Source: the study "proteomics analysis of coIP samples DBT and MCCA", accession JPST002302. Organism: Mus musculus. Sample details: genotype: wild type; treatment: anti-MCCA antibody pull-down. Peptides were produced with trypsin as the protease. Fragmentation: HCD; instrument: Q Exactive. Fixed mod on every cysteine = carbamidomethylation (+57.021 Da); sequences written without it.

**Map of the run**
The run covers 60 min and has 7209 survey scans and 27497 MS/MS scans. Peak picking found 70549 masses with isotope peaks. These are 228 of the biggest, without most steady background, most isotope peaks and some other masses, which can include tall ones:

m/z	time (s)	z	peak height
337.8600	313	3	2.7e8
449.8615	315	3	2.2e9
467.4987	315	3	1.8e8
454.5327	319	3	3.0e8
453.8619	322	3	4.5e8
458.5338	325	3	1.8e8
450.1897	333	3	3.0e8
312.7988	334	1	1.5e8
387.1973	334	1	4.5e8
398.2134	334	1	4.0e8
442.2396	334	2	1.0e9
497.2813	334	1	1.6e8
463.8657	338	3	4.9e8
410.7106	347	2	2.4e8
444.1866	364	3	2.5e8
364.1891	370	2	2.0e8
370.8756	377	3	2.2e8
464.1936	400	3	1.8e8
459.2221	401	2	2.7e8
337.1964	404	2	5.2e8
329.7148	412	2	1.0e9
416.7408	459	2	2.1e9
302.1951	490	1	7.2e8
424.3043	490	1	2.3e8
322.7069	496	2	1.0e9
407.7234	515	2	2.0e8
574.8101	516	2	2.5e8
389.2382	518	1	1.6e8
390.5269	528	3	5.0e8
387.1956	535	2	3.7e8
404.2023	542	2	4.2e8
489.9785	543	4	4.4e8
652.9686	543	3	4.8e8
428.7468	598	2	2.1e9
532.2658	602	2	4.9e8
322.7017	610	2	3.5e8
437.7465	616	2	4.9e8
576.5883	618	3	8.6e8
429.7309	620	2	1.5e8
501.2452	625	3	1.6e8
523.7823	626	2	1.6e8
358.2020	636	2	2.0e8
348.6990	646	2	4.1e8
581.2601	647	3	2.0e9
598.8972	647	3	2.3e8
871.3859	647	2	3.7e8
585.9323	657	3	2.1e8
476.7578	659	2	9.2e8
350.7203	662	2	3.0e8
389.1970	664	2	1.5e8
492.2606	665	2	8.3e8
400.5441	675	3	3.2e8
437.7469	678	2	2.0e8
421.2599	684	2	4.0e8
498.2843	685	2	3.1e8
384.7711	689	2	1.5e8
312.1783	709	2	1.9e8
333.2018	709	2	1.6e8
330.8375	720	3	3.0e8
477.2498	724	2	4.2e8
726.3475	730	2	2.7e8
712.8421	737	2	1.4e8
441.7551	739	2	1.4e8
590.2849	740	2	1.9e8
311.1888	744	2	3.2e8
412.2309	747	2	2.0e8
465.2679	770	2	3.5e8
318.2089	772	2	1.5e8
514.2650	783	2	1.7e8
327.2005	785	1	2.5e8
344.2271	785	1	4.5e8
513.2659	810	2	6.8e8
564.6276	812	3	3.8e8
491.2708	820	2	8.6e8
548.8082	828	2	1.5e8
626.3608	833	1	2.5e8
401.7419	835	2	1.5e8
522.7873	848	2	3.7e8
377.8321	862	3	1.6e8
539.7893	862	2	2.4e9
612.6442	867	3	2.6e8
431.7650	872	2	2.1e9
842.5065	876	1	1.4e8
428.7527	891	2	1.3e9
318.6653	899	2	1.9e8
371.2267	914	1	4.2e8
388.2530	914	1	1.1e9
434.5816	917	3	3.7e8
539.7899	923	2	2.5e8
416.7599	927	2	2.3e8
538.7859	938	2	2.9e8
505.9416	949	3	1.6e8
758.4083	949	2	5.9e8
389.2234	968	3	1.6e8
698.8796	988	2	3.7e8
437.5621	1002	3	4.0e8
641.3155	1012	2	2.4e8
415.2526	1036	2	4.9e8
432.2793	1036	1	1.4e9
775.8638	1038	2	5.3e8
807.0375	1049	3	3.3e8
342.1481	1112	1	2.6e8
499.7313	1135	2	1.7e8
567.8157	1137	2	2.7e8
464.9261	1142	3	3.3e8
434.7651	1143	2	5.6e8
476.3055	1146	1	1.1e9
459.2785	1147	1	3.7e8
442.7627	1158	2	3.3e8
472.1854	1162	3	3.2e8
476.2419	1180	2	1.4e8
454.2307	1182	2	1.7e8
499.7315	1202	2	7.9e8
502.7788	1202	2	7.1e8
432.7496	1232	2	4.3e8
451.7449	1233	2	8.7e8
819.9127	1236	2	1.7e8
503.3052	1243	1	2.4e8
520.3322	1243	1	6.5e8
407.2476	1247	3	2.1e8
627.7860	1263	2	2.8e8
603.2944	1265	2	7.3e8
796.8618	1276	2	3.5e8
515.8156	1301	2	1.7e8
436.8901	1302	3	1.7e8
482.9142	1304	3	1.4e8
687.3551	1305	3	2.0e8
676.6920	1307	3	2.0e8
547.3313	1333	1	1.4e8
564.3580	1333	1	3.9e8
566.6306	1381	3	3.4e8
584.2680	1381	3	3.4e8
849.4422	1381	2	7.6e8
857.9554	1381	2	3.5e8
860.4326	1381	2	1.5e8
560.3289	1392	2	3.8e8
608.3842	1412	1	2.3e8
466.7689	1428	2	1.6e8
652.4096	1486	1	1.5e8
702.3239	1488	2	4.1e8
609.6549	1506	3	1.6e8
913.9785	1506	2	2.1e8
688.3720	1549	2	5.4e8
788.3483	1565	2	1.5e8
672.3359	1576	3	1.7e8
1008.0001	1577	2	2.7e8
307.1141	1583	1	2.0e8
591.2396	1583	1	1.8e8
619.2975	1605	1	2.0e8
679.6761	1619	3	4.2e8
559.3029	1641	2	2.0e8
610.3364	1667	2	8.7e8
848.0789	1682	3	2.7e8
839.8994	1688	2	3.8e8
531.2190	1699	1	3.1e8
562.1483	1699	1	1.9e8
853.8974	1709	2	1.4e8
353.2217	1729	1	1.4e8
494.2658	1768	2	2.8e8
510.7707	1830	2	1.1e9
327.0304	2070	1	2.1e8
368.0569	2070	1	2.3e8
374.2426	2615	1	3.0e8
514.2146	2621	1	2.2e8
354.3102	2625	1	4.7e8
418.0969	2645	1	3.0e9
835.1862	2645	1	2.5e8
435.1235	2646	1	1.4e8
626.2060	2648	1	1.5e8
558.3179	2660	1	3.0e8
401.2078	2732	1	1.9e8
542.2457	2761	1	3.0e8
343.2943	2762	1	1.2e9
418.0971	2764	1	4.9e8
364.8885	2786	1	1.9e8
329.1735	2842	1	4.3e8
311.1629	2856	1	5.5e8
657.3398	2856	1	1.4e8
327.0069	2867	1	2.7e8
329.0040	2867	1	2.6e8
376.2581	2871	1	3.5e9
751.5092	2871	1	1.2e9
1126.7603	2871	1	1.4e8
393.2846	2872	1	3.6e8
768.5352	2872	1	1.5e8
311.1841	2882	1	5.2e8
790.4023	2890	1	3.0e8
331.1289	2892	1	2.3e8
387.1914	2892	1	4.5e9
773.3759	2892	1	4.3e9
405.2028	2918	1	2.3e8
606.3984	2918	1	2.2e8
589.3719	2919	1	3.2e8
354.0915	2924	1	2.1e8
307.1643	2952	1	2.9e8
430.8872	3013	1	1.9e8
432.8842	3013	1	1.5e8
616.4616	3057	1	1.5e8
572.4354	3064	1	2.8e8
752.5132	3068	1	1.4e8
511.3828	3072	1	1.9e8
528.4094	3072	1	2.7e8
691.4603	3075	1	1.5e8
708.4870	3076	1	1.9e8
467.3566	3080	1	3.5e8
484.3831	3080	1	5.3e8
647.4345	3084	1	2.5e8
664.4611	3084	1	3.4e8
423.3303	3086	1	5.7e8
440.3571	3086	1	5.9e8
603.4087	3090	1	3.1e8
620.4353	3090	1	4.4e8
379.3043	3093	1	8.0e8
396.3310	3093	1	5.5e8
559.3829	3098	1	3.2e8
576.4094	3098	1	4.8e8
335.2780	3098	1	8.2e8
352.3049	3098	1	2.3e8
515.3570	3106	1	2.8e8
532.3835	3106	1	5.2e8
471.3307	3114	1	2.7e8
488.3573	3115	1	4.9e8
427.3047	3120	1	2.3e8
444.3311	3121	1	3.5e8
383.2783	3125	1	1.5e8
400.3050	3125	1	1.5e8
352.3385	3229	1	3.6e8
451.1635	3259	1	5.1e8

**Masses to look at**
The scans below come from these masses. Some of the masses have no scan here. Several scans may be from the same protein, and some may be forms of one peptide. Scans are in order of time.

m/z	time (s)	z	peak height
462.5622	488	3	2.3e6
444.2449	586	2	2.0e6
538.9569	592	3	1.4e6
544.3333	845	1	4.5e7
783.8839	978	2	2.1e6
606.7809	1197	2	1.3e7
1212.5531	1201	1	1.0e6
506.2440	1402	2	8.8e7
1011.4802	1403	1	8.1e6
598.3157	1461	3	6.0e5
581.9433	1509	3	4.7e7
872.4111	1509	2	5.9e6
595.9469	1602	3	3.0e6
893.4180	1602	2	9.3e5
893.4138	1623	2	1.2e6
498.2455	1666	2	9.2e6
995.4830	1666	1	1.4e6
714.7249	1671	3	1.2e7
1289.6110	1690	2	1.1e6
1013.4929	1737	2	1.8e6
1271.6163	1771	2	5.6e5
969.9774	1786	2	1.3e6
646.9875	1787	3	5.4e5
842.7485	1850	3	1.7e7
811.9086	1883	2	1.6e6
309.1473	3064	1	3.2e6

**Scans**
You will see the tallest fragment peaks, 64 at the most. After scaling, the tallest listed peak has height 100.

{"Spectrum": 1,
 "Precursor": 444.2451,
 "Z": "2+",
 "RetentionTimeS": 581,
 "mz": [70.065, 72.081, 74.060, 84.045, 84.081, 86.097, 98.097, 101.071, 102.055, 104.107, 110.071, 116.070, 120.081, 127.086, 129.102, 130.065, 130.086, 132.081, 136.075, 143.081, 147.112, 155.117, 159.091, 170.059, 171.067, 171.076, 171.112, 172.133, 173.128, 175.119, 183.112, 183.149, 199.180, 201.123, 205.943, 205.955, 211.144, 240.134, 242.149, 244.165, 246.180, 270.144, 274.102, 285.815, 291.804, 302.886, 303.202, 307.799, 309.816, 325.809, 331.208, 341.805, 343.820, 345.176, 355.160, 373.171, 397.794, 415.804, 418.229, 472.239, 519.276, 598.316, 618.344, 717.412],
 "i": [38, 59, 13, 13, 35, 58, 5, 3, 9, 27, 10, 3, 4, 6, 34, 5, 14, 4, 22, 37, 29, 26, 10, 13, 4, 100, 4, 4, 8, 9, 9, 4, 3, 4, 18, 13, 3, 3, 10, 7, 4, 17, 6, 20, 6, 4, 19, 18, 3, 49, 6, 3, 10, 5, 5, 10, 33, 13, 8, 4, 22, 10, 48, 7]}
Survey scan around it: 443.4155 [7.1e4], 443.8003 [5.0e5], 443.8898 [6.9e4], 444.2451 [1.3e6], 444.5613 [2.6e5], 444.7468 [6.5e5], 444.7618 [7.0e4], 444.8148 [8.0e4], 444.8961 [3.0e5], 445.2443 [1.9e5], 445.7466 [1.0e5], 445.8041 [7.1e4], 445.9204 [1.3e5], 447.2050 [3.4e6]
Ions assigned: 72.081 (immonium V), 74.060 (immonium T), 84.081 (immonium K-NH3), 129.102 (y1-H2O), 130.086 (y1-NH3), 143.081 (a2), 147.112 (y1), 171.076 (b2), 242.149 (a3), 246.180 (y2), 270.144 (b3), 274.102 (int TDG), 303.202 (y3), 373.171 (int VTDG), 418.229 (y4), 519.276 (y5), 618.344 (y6), 717.412 (y7)
Hits: {"[+26.0157]-SGVVTDGVK": "moderate"}
Source protein: Electron transfer flavoprotein subunit beta (Etfb, Q9DCW4), if the peptide is right

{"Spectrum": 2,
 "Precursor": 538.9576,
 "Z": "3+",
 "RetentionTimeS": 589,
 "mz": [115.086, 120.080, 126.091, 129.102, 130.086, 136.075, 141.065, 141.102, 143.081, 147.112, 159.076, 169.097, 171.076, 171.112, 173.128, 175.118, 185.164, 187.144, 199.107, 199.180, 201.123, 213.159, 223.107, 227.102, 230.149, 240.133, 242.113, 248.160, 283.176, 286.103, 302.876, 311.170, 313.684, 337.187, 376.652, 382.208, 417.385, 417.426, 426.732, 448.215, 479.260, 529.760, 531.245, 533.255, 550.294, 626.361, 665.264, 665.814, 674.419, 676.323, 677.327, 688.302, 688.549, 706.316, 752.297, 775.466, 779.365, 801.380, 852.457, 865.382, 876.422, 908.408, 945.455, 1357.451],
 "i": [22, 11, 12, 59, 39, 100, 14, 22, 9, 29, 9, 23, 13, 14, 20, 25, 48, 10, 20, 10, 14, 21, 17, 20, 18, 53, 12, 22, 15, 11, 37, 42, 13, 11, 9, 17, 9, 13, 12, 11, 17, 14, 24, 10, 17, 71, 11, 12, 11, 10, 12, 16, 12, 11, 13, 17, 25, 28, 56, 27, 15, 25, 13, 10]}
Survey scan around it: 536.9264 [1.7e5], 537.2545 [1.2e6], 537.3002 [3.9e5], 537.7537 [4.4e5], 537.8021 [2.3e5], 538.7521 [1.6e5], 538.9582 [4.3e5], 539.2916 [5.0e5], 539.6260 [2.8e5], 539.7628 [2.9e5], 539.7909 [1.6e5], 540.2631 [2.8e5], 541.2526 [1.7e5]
Ions assigned: -
Hits: no confident match

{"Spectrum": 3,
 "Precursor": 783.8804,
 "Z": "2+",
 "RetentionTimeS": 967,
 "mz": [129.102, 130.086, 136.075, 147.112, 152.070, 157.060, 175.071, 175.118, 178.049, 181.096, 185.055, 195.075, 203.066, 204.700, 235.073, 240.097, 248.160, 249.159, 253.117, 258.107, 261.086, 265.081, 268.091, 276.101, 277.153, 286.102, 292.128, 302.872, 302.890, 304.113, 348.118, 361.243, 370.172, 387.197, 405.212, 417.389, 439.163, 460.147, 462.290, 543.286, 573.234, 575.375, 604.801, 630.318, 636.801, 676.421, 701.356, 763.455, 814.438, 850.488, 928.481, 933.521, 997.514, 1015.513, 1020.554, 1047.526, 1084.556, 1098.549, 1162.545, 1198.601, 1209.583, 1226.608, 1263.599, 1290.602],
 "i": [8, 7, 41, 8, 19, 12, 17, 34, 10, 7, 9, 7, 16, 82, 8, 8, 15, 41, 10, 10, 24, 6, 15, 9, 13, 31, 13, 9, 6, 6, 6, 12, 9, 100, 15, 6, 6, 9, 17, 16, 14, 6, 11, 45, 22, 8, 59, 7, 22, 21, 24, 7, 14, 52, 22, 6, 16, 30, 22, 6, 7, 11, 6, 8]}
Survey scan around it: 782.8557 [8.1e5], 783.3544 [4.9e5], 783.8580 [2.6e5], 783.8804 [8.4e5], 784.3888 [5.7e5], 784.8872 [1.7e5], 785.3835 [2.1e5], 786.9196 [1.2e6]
Ions assigned: 136.075 (immonium Y), 175.118 (y1), 235.073 (int M[+15.9949]S), 249.159 (a2), 276.101 (int QM[+15.9949]), 277.153 (b2), 292.128 (int YQ), 370.172 (y3-NH3), 387.197 (y3), 405.212 (b3), 439.163 (int YQM[+15.9949]), 543.286 (y5), 630.318 (y6), 636.801 (y12-H2O++), 701.356 (y7), 814.438 (y8), 928.481 (y9), 1015.513 (y10), 1098.549 (y11-CH4SO), 1162.545 (y11), 1226.608 (y12-CH4SO), 1290.602 (y12)
Hits: {"IYQM[+15.9949]SNLASGVPDR": "low", "LYQM[+15.9949]SNLASGVPDR": "low"}
I/L variants: identical fragment masses.
Source protein: Ig kappa chain V-II region 2S1.3 (P01629)

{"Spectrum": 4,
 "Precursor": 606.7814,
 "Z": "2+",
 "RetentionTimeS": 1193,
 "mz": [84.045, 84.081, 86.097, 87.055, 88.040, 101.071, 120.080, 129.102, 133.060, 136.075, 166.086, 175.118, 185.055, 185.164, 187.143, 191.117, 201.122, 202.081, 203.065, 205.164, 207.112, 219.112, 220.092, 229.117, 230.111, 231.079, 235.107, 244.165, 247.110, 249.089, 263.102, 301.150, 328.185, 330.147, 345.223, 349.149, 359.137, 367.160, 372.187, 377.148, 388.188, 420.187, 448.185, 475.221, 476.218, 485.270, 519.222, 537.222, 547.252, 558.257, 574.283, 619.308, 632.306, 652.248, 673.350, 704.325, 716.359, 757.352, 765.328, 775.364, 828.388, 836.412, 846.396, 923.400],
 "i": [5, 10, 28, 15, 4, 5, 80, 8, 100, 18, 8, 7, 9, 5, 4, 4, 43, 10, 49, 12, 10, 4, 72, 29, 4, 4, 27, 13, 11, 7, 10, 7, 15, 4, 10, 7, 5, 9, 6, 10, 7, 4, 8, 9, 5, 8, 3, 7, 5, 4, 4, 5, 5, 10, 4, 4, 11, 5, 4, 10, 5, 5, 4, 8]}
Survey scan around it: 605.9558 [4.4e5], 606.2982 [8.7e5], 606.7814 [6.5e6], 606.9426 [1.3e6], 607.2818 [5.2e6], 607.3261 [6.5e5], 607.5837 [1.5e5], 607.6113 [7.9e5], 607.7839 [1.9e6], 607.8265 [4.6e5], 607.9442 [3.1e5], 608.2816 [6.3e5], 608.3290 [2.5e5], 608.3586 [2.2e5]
Ions assigned: 84.045 (immonium Q-NH3), 86.097 (immonium L/I), 87.055 (immonium N), 88.040 (a1), 101.071 (immonium Q), 120.080 (immonium F), 133.060 (y1), 191.117 (int AF-CO), 201.122 (a2), 202.081 (y2-H2O), 203.065 (y2-NH3), 207.112 (int FS-CO), 219.112 (int AF), 220.092 (y2), 229.117 (b2), 230.111 (int TQ), 231.079 (int M[+15.9949]T-H2O), 235.107 (int FS), 247.110 (int VM[+15.9949]), 249.089 (int M[+15.9949]T), 301.150 (int TQA), 328.185 (b3), 349.149 (y3-H2O), 359.137 (int M[+15.9949]TQ-H2O), 367.160 (y3), 372.187 (int TQAA), 377.148 (int M[+15.9949]TQ), 420.187 (y4-H2O), 448.185 (int M[+15.9949]TQA), 475.221 (b4), 476.218 (int VM[+15.9949]TQ), 558.257 (b5-H2O), 704.325 (b6), 757.352 (b7-H2O), 775.364 (b7), 828.388 (b8-H2O), 846.396 (b8)
Hits: {"DIVM[+15.9949]TQAAFSN": "very high"}
Source protein: Ig kappa chain V-II region 2S1.3 (P01629)

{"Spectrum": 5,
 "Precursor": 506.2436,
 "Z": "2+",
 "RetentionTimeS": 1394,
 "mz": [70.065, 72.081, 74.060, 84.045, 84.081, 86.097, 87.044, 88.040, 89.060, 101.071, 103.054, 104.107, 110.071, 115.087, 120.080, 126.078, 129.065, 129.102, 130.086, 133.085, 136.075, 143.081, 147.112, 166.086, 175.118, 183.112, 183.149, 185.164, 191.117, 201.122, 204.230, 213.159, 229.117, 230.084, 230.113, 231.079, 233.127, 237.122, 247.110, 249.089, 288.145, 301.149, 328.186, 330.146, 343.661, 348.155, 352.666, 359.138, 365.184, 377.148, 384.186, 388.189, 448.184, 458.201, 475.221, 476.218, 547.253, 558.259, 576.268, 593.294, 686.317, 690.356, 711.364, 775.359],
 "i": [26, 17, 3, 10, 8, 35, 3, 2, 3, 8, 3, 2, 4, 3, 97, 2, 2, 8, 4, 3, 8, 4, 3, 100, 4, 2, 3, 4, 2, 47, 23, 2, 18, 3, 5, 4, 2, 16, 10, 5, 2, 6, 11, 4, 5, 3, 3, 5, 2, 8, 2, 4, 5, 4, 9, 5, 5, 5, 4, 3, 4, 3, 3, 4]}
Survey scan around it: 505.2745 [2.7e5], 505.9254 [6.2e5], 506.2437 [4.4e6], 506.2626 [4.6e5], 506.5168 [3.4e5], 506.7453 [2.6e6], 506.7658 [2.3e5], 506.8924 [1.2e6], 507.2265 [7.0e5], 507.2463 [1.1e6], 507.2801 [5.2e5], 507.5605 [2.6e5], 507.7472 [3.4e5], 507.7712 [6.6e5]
Against scan 4, this peptide measures about 201.08 Da lighter. The peaks in common include scan 4's b2, b3, b4 and b7. Shifted by that mass: scan 4's y3 to 166.086 (y1 here).
Ions assigned: 72.081 (immonium V), 74.060 (immonium T), 84.045 (immonium Q-NH3), 86.097 (immonium L/I), 88.040 (a1), 101.071 (immonium Q), 115.087 (int AA-CO), 120.080 (immonium F), 143.081 (int AA), 166.086 (y1), 185.164 (int IV-CO), 201.122 (a2), 213.159 (int IV), 229.117 (b2), 230.113 (int TQ), 231.079 (int M[+15.9949]T-H2O), 237.122 (y2), 247.110 (int VM[+15.9949]), 249.089 (int M[+15.9949]T), 301.149 (int TQA), 328.186 (b3), 330.146 (int VM[+15.9949]T-H2O), 348.155 (int VM[+15.9949]T), 359.138 (int M[+15.9949]TQ-H2O), 377.148 (int M[+15.9949]TQ), 448.184 (int M[+15.9949]TQA), 475.221 (b4), 476.218 (int VM[+15.9949]TQ), 558.259 (b5-H2O), 576.268 (b5), 686.317 (b6-H2O), 711.364 (b7-CH4SO), 775.359 (b7)
Hits: {"DIVM[+15.9949]TQAAF": "very high"}
Source protein: Ig kappa chain V-II region 2S1.3 (P01629)

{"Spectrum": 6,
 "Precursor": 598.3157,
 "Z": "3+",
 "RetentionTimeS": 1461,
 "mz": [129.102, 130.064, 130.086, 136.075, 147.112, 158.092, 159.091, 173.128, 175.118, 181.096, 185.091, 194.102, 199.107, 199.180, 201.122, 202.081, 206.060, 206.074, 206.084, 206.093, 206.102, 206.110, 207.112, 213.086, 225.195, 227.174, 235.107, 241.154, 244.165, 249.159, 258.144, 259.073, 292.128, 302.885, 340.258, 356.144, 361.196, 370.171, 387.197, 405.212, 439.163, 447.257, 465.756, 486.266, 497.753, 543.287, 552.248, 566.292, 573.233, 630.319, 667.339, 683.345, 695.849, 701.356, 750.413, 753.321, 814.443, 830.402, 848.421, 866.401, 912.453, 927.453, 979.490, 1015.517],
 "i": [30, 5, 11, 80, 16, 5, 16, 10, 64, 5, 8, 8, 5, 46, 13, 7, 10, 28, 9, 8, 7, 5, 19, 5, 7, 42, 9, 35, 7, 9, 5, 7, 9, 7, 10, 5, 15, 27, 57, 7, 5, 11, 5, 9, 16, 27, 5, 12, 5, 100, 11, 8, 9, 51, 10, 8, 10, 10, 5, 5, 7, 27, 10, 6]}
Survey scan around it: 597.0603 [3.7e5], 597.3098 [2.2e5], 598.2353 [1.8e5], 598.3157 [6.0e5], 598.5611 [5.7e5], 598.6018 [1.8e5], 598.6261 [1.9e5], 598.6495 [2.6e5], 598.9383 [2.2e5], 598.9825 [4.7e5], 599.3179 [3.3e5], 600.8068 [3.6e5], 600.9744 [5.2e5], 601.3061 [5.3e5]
Ions assigned: 136.075 (immonium Y), 158.092 (y1-NH3), 175.118 (y1), 185.091 (int PD-CO), 194.102 (y3++), 199.180 (a2), 202.081 (int SN), 213.086 (int PD), 227.174 (b2), 292.128 (int YQ), 340.258 (b3), 370.171 (y3-NH3), 387.197 (y3), 405.212 (int IYQ), 439.163 (int YQM[+15.9949]), 486.266 (y4), 543.287 (y5), 552.248 (int IYQM[+15.9949]), 630.319 (y6), 683.345 (y7-H2O), 701.356 (y7), 814.443 (y8), 848.421 (b7-NH3), 979.490 (b8), 1015.517 (y10)
Hits: {"LLIYQM[+15.9949]SNLASGVPDR": "low", "LLLYQM[+15.9949]SNLASGVPDR": "low"}
I/L variants: identical fragment masses.
Source protein: Ig kappa chain V-II region 2S1.3 (P01629)

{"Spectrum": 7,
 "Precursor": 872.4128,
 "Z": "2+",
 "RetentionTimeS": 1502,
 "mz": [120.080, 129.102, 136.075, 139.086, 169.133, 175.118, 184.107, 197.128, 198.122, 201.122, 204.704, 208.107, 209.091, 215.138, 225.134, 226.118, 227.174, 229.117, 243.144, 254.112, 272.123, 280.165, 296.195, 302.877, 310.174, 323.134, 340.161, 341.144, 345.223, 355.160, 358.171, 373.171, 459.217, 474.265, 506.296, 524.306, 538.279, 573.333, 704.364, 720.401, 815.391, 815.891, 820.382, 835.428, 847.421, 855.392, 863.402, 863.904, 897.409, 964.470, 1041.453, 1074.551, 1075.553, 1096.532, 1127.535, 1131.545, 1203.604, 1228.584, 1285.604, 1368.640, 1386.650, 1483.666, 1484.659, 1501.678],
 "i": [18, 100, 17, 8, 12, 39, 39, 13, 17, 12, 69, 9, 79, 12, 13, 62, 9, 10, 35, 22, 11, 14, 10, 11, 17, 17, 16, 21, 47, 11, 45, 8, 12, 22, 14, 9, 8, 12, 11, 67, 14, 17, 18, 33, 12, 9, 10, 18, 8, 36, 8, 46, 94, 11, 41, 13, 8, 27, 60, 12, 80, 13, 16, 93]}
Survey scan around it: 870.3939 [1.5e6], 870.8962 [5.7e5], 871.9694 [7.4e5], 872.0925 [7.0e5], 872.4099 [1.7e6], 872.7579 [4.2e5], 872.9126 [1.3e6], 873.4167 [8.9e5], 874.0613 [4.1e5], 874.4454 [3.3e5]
Ions assigned: 120.080 (immonium F), 136.075 (immonium Y), 175.118 (y1), 201.122 (int VE-CO), 225.134 (b2-H2O), 226.118 (b2-NH3), 229.117 (int VE), 243.144 (b2), 340.161 (b3-H2O), 341.144 (b3-NH3), 345.223 (y3), 358.171 (b3), 459.217 (b4), 474.265 (y4), 573.333 (y5), 720.401 (y6), 815.391 (y14++), 815.891 (y14++ iso1), 835.428 (y7), 863.402 (precursor-H2O++), 863.904 (precursor-NH3++), 964.470 (y8), 1127.535 (y9), 1228.584 (y10), 1285.604 (y11), 1368.640 (y12-H2O), 1386.650 (y12), 1483.666 (y13-H2O), 1484.659 (y13-NH3), 1501.678 (y13)
Hits: {"NKDTGTYEDFVEGLR": "very high"}
Source protein: Myosin light chain 3 (Myl3, P09542)

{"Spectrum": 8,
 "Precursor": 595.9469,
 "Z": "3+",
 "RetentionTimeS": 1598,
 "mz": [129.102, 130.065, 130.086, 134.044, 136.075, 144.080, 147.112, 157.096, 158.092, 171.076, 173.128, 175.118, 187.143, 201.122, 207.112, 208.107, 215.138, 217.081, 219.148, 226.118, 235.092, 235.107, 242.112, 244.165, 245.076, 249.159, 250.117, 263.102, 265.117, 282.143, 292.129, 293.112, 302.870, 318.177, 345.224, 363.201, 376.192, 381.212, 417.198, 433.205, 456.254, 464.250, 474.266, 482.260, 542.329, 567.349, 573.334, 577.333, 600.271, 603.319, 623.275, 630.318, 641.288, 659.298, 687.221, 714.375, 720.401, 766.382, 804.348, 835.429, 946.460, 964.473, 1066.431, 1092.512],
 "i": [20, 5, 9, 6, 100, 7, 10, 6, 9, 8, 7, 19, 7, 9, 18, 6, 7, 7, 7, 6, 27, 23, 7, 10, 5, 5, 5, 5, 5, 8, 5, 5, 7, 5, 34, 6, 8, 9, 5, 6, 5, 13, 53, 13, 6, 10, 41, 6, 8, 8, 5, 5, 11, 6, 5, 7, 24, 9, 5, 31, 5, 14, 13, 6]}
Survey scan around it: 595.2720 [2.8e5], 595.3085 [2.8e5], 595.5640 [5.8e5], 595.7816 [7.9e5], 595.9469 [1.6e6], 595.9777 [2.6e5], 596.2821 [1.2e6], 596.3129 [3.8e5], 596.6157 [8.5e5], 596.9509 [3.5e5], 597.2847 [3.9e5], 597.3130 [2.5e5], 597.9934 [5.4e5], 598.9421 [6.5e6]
Compared with scan 7, the neutral mass is about 42.01 Da heavier. The peaks in common include scan 7's y1, y3, y4, y5, y6, y7 and y8.
Ions assigned: 136.075 (immonium Y), 158.092 (y1-NH3), 175.118 (y1), 217.081 (int DT), 235.107 (int DF-CO), 242.112 (b4-H2O++), 245.076 (int ED), 263.102 (int DF), 265.117 (int TY), 293.112 (int YE), 345.224 (y3), 433.205 (int FVEG), 456.254 (y4-H2O), 474.266 (y4), 573.334 (y5), 641.288 (b6-H2O), 659.298 (b6), 720.401 (y6), 804.348 (b7-H2O), 835.429 (y7), 946.460 (y8-H2O), 964.473 (y8), 1066.431 (b9)
Hits: {"[+42.0106]-NKDTGTYEDFVEGLR": "high", "NK[+42.0106]DTGTYEDFVEGLR": "very low"}
Too few site-determining ions to place the modification firmly.
Source protein: Myosin light chain 3 (Myl3, P09542)

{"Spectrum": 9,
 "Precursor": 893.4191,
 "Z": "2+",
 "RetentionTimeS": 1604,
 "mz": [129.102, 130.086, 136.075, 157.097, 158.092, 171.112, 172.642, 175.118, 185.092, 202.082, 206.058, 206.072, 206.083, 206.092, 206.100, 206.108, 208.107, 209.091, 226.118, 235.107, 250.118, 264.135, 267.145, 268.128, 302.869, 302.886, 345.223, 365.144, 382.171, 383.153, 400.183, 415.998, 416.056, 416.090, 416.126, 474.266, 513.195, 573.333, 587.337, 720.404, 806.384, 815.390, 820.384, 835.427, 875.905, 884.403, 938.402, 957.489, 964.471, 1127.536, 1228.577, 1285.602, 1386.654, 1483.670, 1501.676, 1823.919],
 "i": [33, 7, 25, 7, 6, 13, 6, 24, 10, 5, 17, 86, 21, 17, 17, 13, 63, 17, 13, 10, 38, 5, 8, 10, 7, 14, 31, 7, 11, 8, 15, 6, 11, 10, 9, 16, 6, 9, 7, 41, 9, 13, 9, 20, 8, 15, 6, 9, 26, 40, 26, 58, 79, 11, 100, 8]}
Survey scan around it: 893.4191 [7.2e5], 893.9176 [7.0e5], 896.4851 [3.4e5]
The same neutral mass as scan 8, at another charge and at about the same time. Recurring here: scan 8's y1, y3, y4, y5, y6, y7 and y8.
Ions assigned: 136.075 (immonium Y), 158.092 (y1-NH3), 171.112 (int GL), 175.118 (y1), 267.145 (b2-H2O), 268.128 (b2-NH3), 345.223 (y3), 382.171 (b3-H2O), 383.153 (b3-NH3), 400.183 (b3), 474.266 (y4), 573.333 (y5), 720.404 (y6), 806.384 (y14-H2O++), 815.390 (y14++), 835.427 (y7), 884.403 (precursor-H2O++), 964.471 (y8), 1127.536 (y9), 1228.577 (y10), 1285.602 (y11), 1386.654 (y12), 1483.670 (y13-H2O), 1501.676 (y13)
Hits: {"[+42.0106]-NKDTGTYEDFVEGLR": "very high"}
Source protein: Myosin light chain 3 (Myl3, P09542)

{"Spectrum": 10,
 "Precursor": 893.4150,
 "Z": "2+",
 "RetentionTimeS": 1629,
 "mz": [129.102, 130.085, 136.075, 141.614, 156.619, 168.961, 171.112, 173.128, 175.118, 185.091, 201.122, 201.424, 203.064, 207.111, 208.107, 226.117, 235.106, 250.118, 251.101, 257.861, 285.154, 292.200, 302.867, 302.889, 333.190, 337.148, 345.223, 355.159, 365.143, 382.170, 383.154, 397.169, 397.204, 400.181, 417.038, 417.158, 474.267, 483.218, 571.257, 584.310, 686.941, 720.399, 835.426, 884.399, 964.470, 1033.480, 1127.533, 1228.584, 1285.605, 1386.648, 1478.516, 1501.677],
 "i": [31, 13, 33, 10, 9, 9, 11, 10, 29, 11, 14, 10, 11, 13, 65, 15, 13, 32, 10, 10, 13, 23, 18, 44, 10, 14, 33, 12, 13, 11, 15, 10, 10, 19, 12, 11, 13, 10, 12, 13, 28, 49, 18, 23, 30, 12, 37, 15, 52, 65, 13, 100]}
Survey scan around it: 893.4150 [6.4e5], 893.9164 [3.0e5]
The same neutral mass as scan 8, at another charge. A modification may sit on another residue here, which would move the fragments between the two sites. The peaks in common include scan 8's y1, y3, y4, y6, y7 and y8.
Ions assigned: 136.075 (immonium Y), 171.112 (int GL), 175.118 (y1), 285.154 (b2), 345.223 (y3), 382.170 (b3-H2O), 383.154 (b3-NH3), 400.181 (b3), 474.267 (y4), 483.218 (b4-H2O), 720.399 (y6), 835.426 (y7), 964.470 (y8), 1127.533 (y9), 1228.584 (y10), 1285.605 (y11), 1386.648 (y12), 1501.677 (y13)
Hits: {"NK[+42.0106]DTGTYEDFVEGLR": "low", "[+42.0106]-NKDTGTYEDFVEGLR": "low"}
Too few site-determining ions to place the modification firmly.
Source protein: Myosin light chain 3 (Myl3, P09542)

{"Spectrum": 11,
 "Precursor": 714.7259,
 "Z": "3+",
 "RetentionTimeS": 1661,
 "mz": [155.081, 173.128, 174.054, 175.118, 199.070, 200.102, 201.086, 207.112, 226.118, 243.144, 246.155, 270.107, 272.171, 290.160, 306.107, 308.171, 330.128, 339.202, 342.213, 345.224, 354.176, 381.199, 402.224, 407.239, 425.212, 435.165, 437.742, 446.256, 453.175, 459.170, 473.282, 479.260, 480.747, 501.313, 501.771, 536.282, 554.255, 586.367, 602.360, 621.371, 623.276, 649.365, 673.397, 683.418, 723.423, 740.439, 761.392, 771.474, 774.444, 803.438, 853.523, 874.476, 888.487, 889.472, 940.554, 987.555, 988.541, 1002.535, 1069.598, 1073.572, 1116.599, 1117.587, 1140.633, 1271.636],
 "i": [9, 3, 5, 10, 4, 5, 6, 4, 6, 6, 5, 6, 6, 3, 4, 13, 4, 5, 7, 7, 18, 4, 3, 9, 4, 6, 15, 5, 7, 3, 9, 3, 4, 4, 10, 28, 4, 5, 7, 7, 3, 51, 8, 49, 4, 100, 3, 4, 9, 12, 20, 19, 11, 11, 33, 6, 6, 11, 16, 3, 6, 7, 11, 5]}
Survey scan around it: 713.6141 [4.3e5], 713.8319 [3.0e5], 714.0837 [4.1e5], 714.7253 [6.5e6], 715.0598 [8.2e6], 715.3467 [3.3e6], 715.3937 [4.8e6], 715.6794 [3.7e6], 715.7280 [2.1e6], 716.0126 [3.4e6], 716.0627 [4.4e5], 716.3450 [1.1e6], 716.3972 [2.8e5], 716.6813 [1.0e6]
Ions assigned: 155.081 (int PG), 175.118 (y1), 200.102 (int AQ), 201.086 (int AE), 226.118 (int PGA), 246.155 (y2), 290.160 (b3-H2O), 308.171 (b3), 339.202 (int PLQ), 342.213 (y6++), 345.224 (y3), 354.176 (int PGAQ), 402.224 (b8++), 407.239 (b4), 425.212 (int PGAQA), 437.742 (b9++), 473.282 (y4), 479.260 (int IHVE), 501.771 (b10++), 536.282 (b5), 554.255 (int PGAQAE), 586.367 (y5), 621.371 (a6), 649.365 (b6), 683.418 (y6), 740.439 (y7), 803.438 (b8), 853.523 (y8), 874.476 (b9), 940.554 (y9), 1002.535 (b10), 1069.598 (y10), 1073.572 (b11), 1140.633 (y11), 1271.636 (b13-H2O)
Hits: {"GIHVEIPGAQAESLGPLQVAR": "very high"}
Source protein: Electron transfer flavoprotein subunit beta (Etfb, Q9DCW4)

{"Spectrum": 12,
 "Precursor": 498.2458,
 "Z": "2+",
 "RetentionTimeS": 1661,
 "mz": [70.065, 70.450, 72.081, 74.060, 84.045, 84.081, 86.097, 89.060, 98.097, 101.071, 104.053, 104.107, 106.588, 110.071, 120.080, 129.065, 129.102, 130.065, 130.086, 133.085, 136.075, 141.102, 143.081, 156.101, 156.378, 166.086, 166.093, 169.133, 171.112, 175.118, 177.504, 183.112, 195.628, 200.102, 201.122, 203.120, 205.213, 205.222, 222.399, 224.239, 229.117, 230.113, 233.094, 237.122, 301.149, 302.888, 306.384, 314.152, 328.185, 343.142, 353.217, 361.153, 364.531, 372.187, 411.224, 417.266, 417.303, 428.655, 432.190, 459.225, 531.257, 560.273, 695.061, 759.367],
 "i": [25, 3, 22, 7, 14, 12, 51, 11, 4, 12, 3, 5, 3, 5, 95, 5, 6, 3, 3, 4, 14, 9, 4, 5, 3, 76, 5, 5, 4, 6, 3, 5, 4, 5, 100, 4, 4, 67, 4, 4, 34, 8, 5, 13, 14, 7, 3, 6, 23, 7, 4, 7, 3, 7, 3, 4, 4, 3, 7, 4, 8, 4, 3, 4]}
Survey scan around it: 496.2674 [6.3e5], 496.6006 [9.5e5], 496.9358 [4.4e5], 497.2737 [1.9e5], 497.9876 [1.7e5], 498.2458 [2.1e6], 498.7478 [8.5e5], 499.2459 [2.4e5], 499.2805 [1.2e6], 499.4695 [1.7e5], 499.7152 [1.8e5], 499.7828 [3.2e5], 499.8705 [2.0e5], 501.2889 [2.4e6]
Relative to scan 5, this peptide measures about 16.00 Da lighter. Shared peaks include scan 5's b2, b3, y1 and y2. Shifted by that mass: that scan's b4 to 459.225, b5 to 560.273, b7 to 759.367.
Ions assigned: 72.081 (immonium V), 74.060 (immonium T), 84.045 (immonium Q-NH3), 86.097 (immonium L/I), 101.071 (immonium Q), 104.053 (immonium M), 120.080 (immonium F), 143.081 (int AA), 166.086 (y1), 200.102 (int QA), 201.122 (a2), 229.117 (b2), 230.113 (int TQ), 233.094 (int MT), 237.122 (y2), 301.149 (int TQA), 328.185 (b3), 343.142 (int MTQ-H2O), 361.153 (int MTQ), 372.187 (int TQAA), 432.190 (int MTQA), 459.225 (b4), 560.273 (b5), 759.367 (b7)
Hits: {"DIVMTQAAF": "very high"}
Source protein: Ig kappa chain V-II region 2S1.3 (P01629)

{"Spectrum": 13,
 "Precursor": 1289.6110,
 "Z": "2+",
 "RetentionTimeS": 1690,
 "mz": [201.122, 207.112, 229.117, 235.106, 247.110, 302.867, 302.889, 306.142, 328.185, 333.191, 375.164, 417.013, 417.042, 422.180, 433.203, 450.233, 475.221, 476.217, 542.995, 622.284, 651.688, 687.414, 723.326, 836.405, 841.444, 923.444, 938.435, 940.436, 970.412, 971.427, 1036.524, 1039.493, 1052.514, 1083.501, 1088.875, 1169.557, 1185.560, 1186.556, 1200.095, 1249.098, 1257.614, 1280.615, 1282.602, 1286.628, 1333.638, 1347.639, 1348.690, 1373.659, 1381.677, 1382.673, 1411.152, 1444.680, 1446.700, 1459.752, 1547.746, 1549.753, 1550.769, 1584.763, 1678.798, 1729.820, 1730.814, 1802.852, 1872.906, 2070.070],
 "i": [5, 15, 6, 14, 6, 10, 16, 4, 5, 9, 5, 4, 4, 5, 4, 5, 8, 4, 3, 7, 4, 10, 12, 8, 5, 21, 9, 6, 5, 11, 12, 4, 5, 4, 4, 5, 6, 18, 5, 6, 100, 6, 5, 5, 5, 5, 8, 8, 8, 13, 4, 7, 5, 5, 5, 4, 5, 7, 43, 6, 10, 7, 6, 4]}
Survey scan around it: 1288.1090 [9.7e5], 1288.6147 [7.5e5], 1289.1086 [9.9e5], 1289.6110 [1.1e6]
Ions assigned: 201.122 (a2), 229.117 (b2), 328.185 (b3), 422.180 (y3), 475.221 (b4), 1186.556 (y11), 1373.659 (b13-NH3), 1382.673 (y13), 1730.814 (y16), 1872.906 (y18)
Hits: {"DIVM[+15.9949]TQAAFSNPVTLGTSASFSCR as its M+2 isotope": "high"}
Source protein: Ig kappa chain V-II region 2S1.3 (P01629)

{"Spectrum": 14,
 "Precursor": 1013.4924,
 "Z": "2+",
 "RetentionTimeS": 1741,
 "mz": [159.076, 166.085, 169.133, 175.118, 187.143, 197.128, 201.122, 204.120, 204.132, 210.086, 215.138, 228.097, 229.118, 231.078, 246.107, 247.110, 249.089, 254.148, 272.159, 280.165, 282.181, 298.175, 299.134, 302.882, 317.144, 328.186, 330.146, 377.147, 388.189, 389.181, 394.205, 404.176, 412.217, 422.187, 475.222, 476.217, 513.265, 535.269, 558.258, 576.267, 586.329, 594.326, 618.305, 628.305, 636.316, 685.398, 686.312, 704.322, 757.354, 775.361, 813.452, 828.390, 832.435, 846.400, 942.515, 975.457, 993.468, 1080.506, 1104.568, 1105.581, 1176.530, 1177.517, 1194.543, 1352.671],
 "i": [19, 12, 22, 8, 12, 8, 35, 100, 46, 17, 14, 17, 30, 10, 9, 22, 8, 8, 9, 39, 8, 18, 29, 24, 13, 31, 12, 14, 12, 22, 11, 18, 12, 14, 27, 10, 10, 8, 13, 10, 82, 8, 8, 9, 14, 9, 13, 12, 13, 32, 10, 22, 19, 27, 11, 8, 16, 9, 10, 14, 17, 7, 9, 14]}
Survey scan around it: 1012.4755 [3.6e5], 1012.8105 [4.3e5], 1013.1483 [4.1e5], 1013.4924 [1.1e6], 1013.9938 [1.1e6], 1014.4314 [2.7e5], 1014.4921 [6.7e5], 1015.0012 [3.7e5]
Relative to scan 4, this peptide measures about 813.42 Da heavier. The peaks in common include scan 4's b2, b3, b4, b6, b7 and b8.
Ions assigned: 159.076 (y2-H2O), 201.122 (a2), 229.118 (b2), 246.107 (y3-H2O), 254.148 (int TLG-H2O), 272.159 (int TLG), 280.165 (int PVT-H2O), 298.175 (int PVT), 299.134 (int SNP), 317.144 (int GTSA), 328.186 (b3), 377.147 (int M[+15.9949]TQ), 404.176 (y5-H2O), 412.217 (int NPVT), 422.187 (y5), 475.222 (b4), 476.217 (int VM[+15.9949]TQ), 535.269 (y6), 558.258 (b5-H2O), 576.267 (b5), 618.305 (y7-H2O), 636.316 (y7), 686.312 (b6-H2O), 704.322 (b6), 757.354 (b7-H2O), 775.361 (b7), 828.390 (b8-H2O), 832.435 (y9), 846.400 (b8), 975.457 (b9-H2O), 993.468 (b9), 1080.506 (b10), 1176.530 (b11-H2O), 1177.517 (b11-NH3), 1194.543 (b11)
Hits: {"DIVM[+15.9949]TQAAFSNPVTLGTSAS": "very high"}
Source protein: Ig kappa chain V-II region 2S1.3 (P01629)

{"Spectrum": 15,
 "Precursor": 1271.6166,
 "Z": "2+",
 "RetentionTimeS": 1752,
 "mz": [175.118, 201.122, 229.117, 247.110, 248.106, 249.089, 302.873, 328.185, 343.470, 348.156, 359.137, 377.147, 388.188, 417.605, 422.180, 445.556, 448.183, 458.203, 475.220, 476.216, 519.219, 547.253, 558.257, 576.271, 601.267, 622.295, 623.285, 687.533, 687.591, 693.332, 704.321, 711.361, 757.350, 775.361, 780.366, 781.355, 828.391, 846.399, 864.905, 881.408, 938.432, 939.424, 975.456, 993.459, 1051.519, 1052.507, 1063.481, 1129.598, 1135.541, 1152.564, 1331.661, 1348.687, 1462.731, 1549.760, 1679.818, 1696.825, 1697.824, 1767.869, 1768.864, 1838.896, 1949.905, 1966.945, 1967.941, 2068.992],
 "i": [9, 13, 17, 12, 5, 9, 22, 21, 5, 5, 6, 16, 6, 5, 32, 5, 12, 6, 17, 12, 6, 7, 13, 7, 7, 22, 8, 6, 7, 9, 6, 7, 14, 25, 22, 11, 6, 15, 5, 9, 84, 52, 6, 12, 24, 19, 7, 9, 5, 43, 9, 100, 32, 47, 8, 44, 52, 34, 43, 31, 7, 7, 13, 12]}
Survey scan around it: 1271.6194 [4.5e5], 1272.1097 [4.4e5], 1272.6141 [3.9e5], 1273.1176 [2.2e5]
Compared with scan 14, this peptide measures about 516.25 Da heavier. Shared peaks include that scan's b2, b3, b4, b5, b6, b7, b8 and b9. Moved by the same mass: scan 14's y5 to 938.432 (y9 here), y6 to 1051.519 (y10 here), y7 to 1152.564 (y11 here), y9 to 1348.687 (y13 here).
Ions assigned: 175.118 (y1), 201.122 (a2), 229.117 (b2), 247.110 (int VM[+15.9949]), 249.089 (int M[+15.9949]T), 328.185 (b3), 348.156 (int VM[+15.9949]T), 359.137 (int M[+15.9949]TQ-H2O), 377.147 (int M[+15.9949]TQ), 422.180 (y3), 448.183 (int M[+15.9949]TQA), 475.220 (b4), 476.216 (int VM[+15.9949]TQ), 558.257 (b5-H2O), 576.271 (b5), 622.295 (y5), 693.332 (y6), 704.321 (b6), 711.361 (b7-CH4SO), 757.350 (b7-H2O), 775.361 (b7), 780.366 (y7), 828.391 (b8-H2O), 846.399 (b8), 881.408 (y8), 938.432 (y9), 975.456 (b9-H2O), 993.459 (b9), 1051.519 (y10), 1063.481 (b10-NH3), 1135.541 (y11-NH3), 1152.564 (y11), 1331.661 (y13-NH3), 1348.687 (y13), 1462.731 (y14), 1549.760 (y15), 1679.818 (y16-NH3), 1696.825 (y16), 1697.824 (y16 iso1), 1767.869 (y17), 1768.864 (y17 iso1), 1838.896 (y18), 1966.945 (y19), 1967.941 (y19 iso1)
Hits: {"DIVM[+15.9949]TQAAFSNPVTLGTSASISCR": "moderate"}
Source protein: a variant or close relative of Ig kappa chain V-II region 2S1.3 (P01629), if the peptide is right

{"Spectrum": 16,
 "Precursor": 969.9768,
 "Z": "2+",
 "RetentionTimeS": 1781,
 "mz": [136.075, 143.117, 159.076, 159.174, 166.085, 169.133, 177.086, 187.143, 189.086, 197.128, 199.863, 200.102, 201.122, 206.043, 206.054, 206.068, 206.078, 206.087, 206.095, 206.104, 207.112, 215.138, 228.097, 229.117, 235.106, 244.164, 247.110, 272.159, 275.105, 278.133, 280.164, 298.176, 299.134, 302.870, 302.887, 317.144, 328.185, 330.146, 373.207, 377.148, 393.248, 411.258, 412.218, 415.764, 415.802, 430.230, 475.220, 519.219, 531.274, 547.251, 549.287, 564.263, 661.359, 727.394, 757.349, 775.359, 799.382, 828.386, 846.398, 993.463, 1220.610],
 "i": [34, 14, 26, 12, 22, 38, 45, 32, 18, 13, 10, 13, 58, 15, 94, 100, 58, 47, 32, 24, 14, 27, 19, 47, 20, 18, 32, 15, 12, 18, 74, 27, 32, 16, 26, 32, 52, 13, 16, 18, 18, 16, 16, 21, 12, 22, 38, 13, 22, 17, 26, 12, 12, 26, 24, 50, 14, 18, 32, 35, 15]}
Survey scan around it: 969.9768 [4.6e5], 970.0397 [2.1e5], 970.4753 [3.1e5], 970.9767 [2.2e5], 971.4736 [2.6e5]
Against scan 14, the neutral mass is about 87.03 Da lighter. Shared peaks include that scan's b2, b3, b4, b7, b8 and b9. Shifted by that mass: scan 14's y7 to 549.287 (y6 here).
Ions assigned: 159.076 (y2-H2O), 177.086 (y2), 201.122 (a2), 229.117 (b2), 272.159 (int TLG), 278.133 (y3), 280.164 (int PVT-H2O), 298.176 (int PVT), 299.134 (int SNP), 317.144 (y4-H2O), 328.185 (b3), 373.207 (int TLGT), 377.148 (int M[+15.9949]TQ), 411.258 (int PVTL), 412.218 (int NPVT), 430.230 (y5-H2O), 475.220 (b4), 531.274 (y6-H2O), 549.287 (y6), 727.394 (y8-H2O), 757.349 (b7-H2O), 775.359 (b7), 828.386 (b8-H2O), 846.398 (b8), 993.463 (b9)
Hits: {"DIVM[+15.9949]TQAAFSNPVTLGTSA": "very high"}
Source protein: Ig kappa chain V-II region 2S1.3 (P01629)

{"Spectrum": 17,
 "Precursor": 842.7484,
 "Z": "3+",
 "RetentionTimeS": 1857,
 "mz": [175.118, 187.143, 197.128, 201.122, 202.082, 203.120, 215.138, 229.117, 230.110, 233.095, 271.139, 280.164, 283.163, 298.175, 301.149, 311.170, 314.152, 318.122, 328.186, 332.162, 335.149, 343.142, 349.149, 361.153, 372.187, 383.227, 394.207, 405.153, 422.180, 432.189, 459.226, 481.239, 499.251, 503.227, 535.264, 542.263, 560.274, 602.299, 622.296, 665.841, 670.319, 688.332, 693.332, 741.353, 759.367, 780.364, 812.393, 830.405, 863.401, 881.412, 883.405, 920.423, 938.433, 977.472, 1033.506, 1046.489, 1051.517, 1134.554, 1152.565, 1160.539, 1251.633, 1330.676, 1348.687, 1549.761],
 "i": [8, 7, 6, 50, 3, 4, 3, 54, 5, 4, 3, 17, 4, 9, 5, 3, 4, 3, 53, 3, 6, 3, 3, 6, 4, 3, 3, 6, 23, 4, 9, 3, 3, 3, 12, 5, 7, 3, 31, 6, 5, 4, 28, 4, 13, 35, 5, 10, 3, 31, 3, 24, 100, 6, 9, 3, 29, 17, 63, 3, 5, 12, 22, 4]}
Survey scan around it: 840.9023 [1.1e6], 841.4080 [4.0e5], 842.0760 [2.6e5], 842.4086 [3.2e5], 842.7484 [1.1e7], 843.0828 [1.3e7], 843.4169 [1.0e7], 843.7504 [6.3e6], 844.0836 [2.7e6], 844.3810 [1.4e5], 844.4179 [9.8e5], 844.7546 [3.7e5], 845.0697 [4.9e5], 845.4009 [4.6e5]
Compared with scan 12, this peptide measures about 1530.75 Da heavier. The peaks in common include scan 12's b2, b3, b4, b5 and b7.
Ions assigned: 175.118 (y1), 187.143 (int TL-CO), 197.128 (int PV), 201.122 (a2), 202.082 (int SN), 215.138 (int TL), 229.117 (b2), 233.095 (int MT), 271.139 (int QAA), 280.164 (int PVT-H2O), 298.175 (int PVT), 301.149 (int TQA), 311.170 (int NPV), 314.152 (int VMT-H2O), 318.122 (y2-NH3), 328.186 (b3), 332.162 (int VMT), 335.149 (y2), 343.142 (int MTQ-H2O), 349.149 (int FSN), 361.153 (int MTQ), 372.187 (int TQAA), 405.153 (y3-NH3), 422.180 (y3), 432.189 (int MTQA), 459.226 (b4), 535.264 (y4), 542.263 (b5-H2O), 560.274 (b5), 622.296 (y5), 665.841 (y13-H2O++), 670.319 (b6-H2O), 688.332 (b6), 693.332 (y6), 741.353 (b7-H2O), 759.367 (b7), 780.364 (y7), 812.393 (b8-H2O), 830.405 (b8), 863.401 (y8-H2O), 881.412 (y8), 920.423 (y9-H2O), 938.433 (y9), 977.472 (b9), 1033.506 (y10-H2O), 1046.489 (b10-H2O), 1051.517 (y10), 1134.554 (y11-H2O), 1152.565 (y11), 1160.539 (b11-H2O), 1251.633 (y12), 1330.676 (y13-H2O), 1348.687 (y13), 1549.761 (y15)
Hits: {"DIVMTQAAFSNPVTLGTSASISCR": "moderate"}
Source protein: a variant or close relative of Ig kappa chain V-II region 2S1.3 (P01629), if the peptide is right

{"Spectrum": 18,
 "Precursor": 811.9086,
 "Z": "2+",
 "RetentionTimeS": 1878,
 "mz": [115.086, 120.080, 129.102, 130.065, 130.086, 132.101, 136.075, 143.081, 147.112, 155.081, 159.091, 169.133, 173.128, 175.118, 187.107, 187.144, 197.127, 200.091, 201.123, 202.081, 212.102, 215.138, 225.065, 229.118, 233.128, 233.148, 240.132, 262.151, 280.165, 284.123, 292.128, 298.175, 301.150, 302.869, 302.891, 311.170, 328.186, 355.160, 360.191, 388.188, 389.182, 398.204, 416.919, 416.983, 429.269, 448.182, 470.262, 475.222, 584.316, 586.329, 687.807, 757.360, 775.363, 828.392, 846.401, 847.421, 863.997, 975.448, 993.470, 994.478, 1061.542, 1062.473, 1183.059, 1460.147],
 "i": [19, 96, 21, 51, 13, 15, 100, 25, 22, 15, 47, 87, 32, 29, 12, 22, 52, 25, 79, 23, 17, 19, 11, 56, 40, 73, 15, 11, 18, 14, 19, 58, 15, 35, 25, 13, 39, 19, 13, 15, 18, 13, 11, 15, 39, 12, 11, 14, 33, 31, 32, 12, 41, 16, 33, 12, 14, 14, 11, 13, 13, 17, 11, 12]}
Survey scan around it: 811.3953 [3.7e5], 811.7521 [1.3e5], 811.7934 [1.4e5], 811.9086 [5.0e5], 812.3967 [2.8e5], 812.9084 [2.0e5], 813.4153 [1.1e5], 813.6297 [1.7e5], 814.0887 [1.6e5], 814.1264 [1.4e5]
Relative to scan 16, this peptide measures about 316.14 Da lighter. The peaks in common include that scan's b2, b3, b4, b7, b8 and b9. Shifted by that mass: scan 16's y6 to 233.148 (y2 here).
Ions assigned: 120.080 (immonium F), 132.101 (y1), 201.123 (a2), 215.138 (y2-H2O), 229.118 (b2), 233.148 (y2), 280.165 (int PVT-H2O), 298.175 (int PVT), 301.150 (int TQA), 311.170 (int NPV), 328.186 (b3), 398.204 (int SNPV), 429.269 (y4), 448.182 (int M[+15.9949]TQA), 475.222 (b4), 757.360 (b7-H2O), 775.363 (b7), 828.392 (b8-H2O), 846.401 (b8), 993.470 (b9), 994.478 (b9 iso1)
Hits: {"DIVM[+15.9949]TQAAFSNPVTL": "very high"}
Source protein: Ig kappa chain V-II region 2S1.3 (P01629)

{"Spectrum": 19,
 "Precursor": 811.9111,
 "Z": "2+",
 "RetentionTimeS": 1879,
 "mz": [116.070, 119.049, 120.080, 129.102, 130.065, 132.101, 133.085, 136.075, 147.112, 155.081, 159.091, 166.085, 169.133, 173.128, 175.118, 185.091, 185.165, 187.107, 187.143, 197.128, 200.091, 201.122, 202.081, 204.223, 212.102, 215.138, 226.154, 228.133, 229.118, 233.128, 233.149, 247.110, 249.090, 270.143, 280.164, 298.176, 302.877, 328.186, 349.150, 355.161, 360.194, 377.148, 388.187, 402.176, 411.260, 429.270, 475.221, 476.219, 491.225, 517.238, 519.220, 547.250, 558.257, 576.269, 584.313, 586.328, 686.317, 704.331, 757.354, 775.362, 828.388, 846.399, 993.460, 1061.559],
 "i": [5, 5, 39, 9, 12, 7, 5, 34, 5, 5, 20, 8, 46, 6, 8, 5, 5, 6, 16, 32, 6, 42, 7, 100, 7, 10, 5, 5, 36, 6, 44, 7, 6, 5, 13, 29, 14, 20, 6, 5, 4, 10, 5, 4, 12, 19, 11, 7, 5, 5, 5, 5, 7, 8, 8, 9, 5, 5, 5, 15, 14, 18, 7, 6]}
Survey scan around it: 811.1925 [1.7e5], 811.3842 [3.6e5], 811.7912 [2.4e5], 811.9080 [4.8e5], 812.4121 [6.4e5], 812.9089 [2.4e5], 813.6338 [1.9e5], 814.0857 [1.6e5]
Same precursor as scan 18 and at about the same time. Recurring here: scan 18's b3, b4, b7, b8, b9, y1, y2 and y4.
Ions assigned: 120.080 (immonium F), 132.101 (y1), 201.122 (a2), 215.138 (y2-H2O), 229.118 (b2), 233.149 (y2), 280.164 (int PVT-H2O), 298.176 (int PVT), 328.186 (b3), 349.150 (int FSN), 360.194 (int IVM[+15.9949]), 377.148 (int M[+15.9949]TQ), 411.260 (y4-H2O), 429.270 (y4), 475.221 (b4), 476.219 (int VM[+15.9949]TQ), 558.257 (b5-H2O), 576.269 (b5), 686.317 (b6-H2O), 704.331 (b6), 757.354 (b7-H2O), 775.362 (b7), 828.388 (b8-H2O), 846.399 (b8), 993.460 (b9)
Hits: {"DIVM[+15.9949]TQAAFSNPVTL": "very high"}
Source protein: Ig kappa chain V-II region 2S1.3 (P01629)

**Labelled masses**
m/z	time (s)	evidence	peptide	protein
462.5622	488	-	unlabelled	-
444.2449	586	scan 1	[+26.0157]-SGVVTDGVK (uncertain)	Etfb, if the peptide is right
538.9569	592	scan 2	unlabelled	-
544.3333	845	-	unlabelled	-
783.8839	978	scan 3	IYQM[+15.9949]SNLASGVPDR (I or L uncertain)	Ig kappa chain V-II region 2S1.3 (P01629)
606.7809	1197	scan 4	DIVM[+15.9949]TQAAFSN	Ig kappa chain V-II region 2S1.3 (P01629)
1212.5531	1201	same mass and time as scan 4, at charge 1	DIVM[+15.9949]TQAAFSN	Ig kappa chain V-II region 2S1.3 (P01629)
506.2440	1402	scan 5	DIVM[+15.9949]TQAAF	Ig kappa chain V-II region 2S1.3 (P01629)
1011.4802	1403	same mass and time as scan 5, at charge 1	DIVM[+15.9949]TQAAF	Ig kappa chain V-II region 2S1.3 (P01629)
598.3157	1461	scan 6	LLIYQM[+15.9949]SNLASGVPDR (I or L uncertain)	Ig kappa chain V-II region 2S1.3 (P01629)
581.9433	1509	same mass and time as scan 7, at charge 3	NKDTGTYEDFVEGLR	Myl3
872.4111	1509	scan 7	NKDTGTYEDFVEGLR	Myl3
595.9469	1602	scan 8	[+42.0106]-NKDTGTYEDFVEGLR (site uncertain)	Myl3
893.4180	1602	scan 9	[+42.0106]-NKDTGTYEDFVEGLR	Myl3
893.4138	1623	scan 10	NK[+42.0106]DTGTYEDFVEGLR (site uncertain)	Myl3
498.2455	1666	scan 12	DIVMTQAAF	Ig kappa chain V-II region 2S1.3 (P01629)
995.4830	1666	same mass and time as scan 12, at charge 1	DIVMTQAAF	Ig kappa chain V-II region 2S1.3 (P01629)
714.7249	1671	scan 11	GIHVEIPGAQAESLGPLQVAR	Etfb
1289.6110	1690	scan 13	DIVM[+15.9949]TQAAFSNPVTLGTSASFSCR as its M+2 isotope	Ig kappa chain V-II region 2S1.3 (P01629)
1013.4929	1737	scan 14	DIVM[+15.9949]TQAAFSNPVTLGTSAS	Ig kappa chain V-II region 2S1.3 (P01629)
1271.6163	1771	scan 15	DIVM[+15.9949]TQAAFSNPVTLGTSASISCR (uncertain)	a variant or close relative of Ig kappa chain V-II region 2S1.3 (P01629), if the peptide is right
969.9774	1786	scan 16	DIVM[+15.9949]TQAAFSNPVTLGTSA	Ig kappa chain V-II region 2S1.3 (P01629)
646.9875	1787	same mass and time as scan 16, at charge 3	DIVM[+15.9949]TQAAFSNPVTLGTSA	Ig kappa chain V-II region 2S1.3 (P01629)
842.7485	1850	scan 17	DIVMTQAAFSNPVTLGTSASISCR (uncertain)	a variant or close relative of Ig kappa chain V-II region 2S1.3 (P01629), if the peptide is right
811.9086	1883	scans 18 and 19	DIVM[+15.9949]TQAAFSNPVTL	Ig kappa chain V-II region 2S1.3 (P01629)
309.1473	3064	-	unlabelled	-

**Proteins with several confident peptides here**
- Scans 3, 4, 5, 6, 12, 13, 14, 16, 18 and 19: 8 peptides of Ig kappa chain V-II region 2S1.3 (P01629). These scans cover residues 1-24 and 51-66 of its 112 residues. Scans 15 and 17 may belong here too.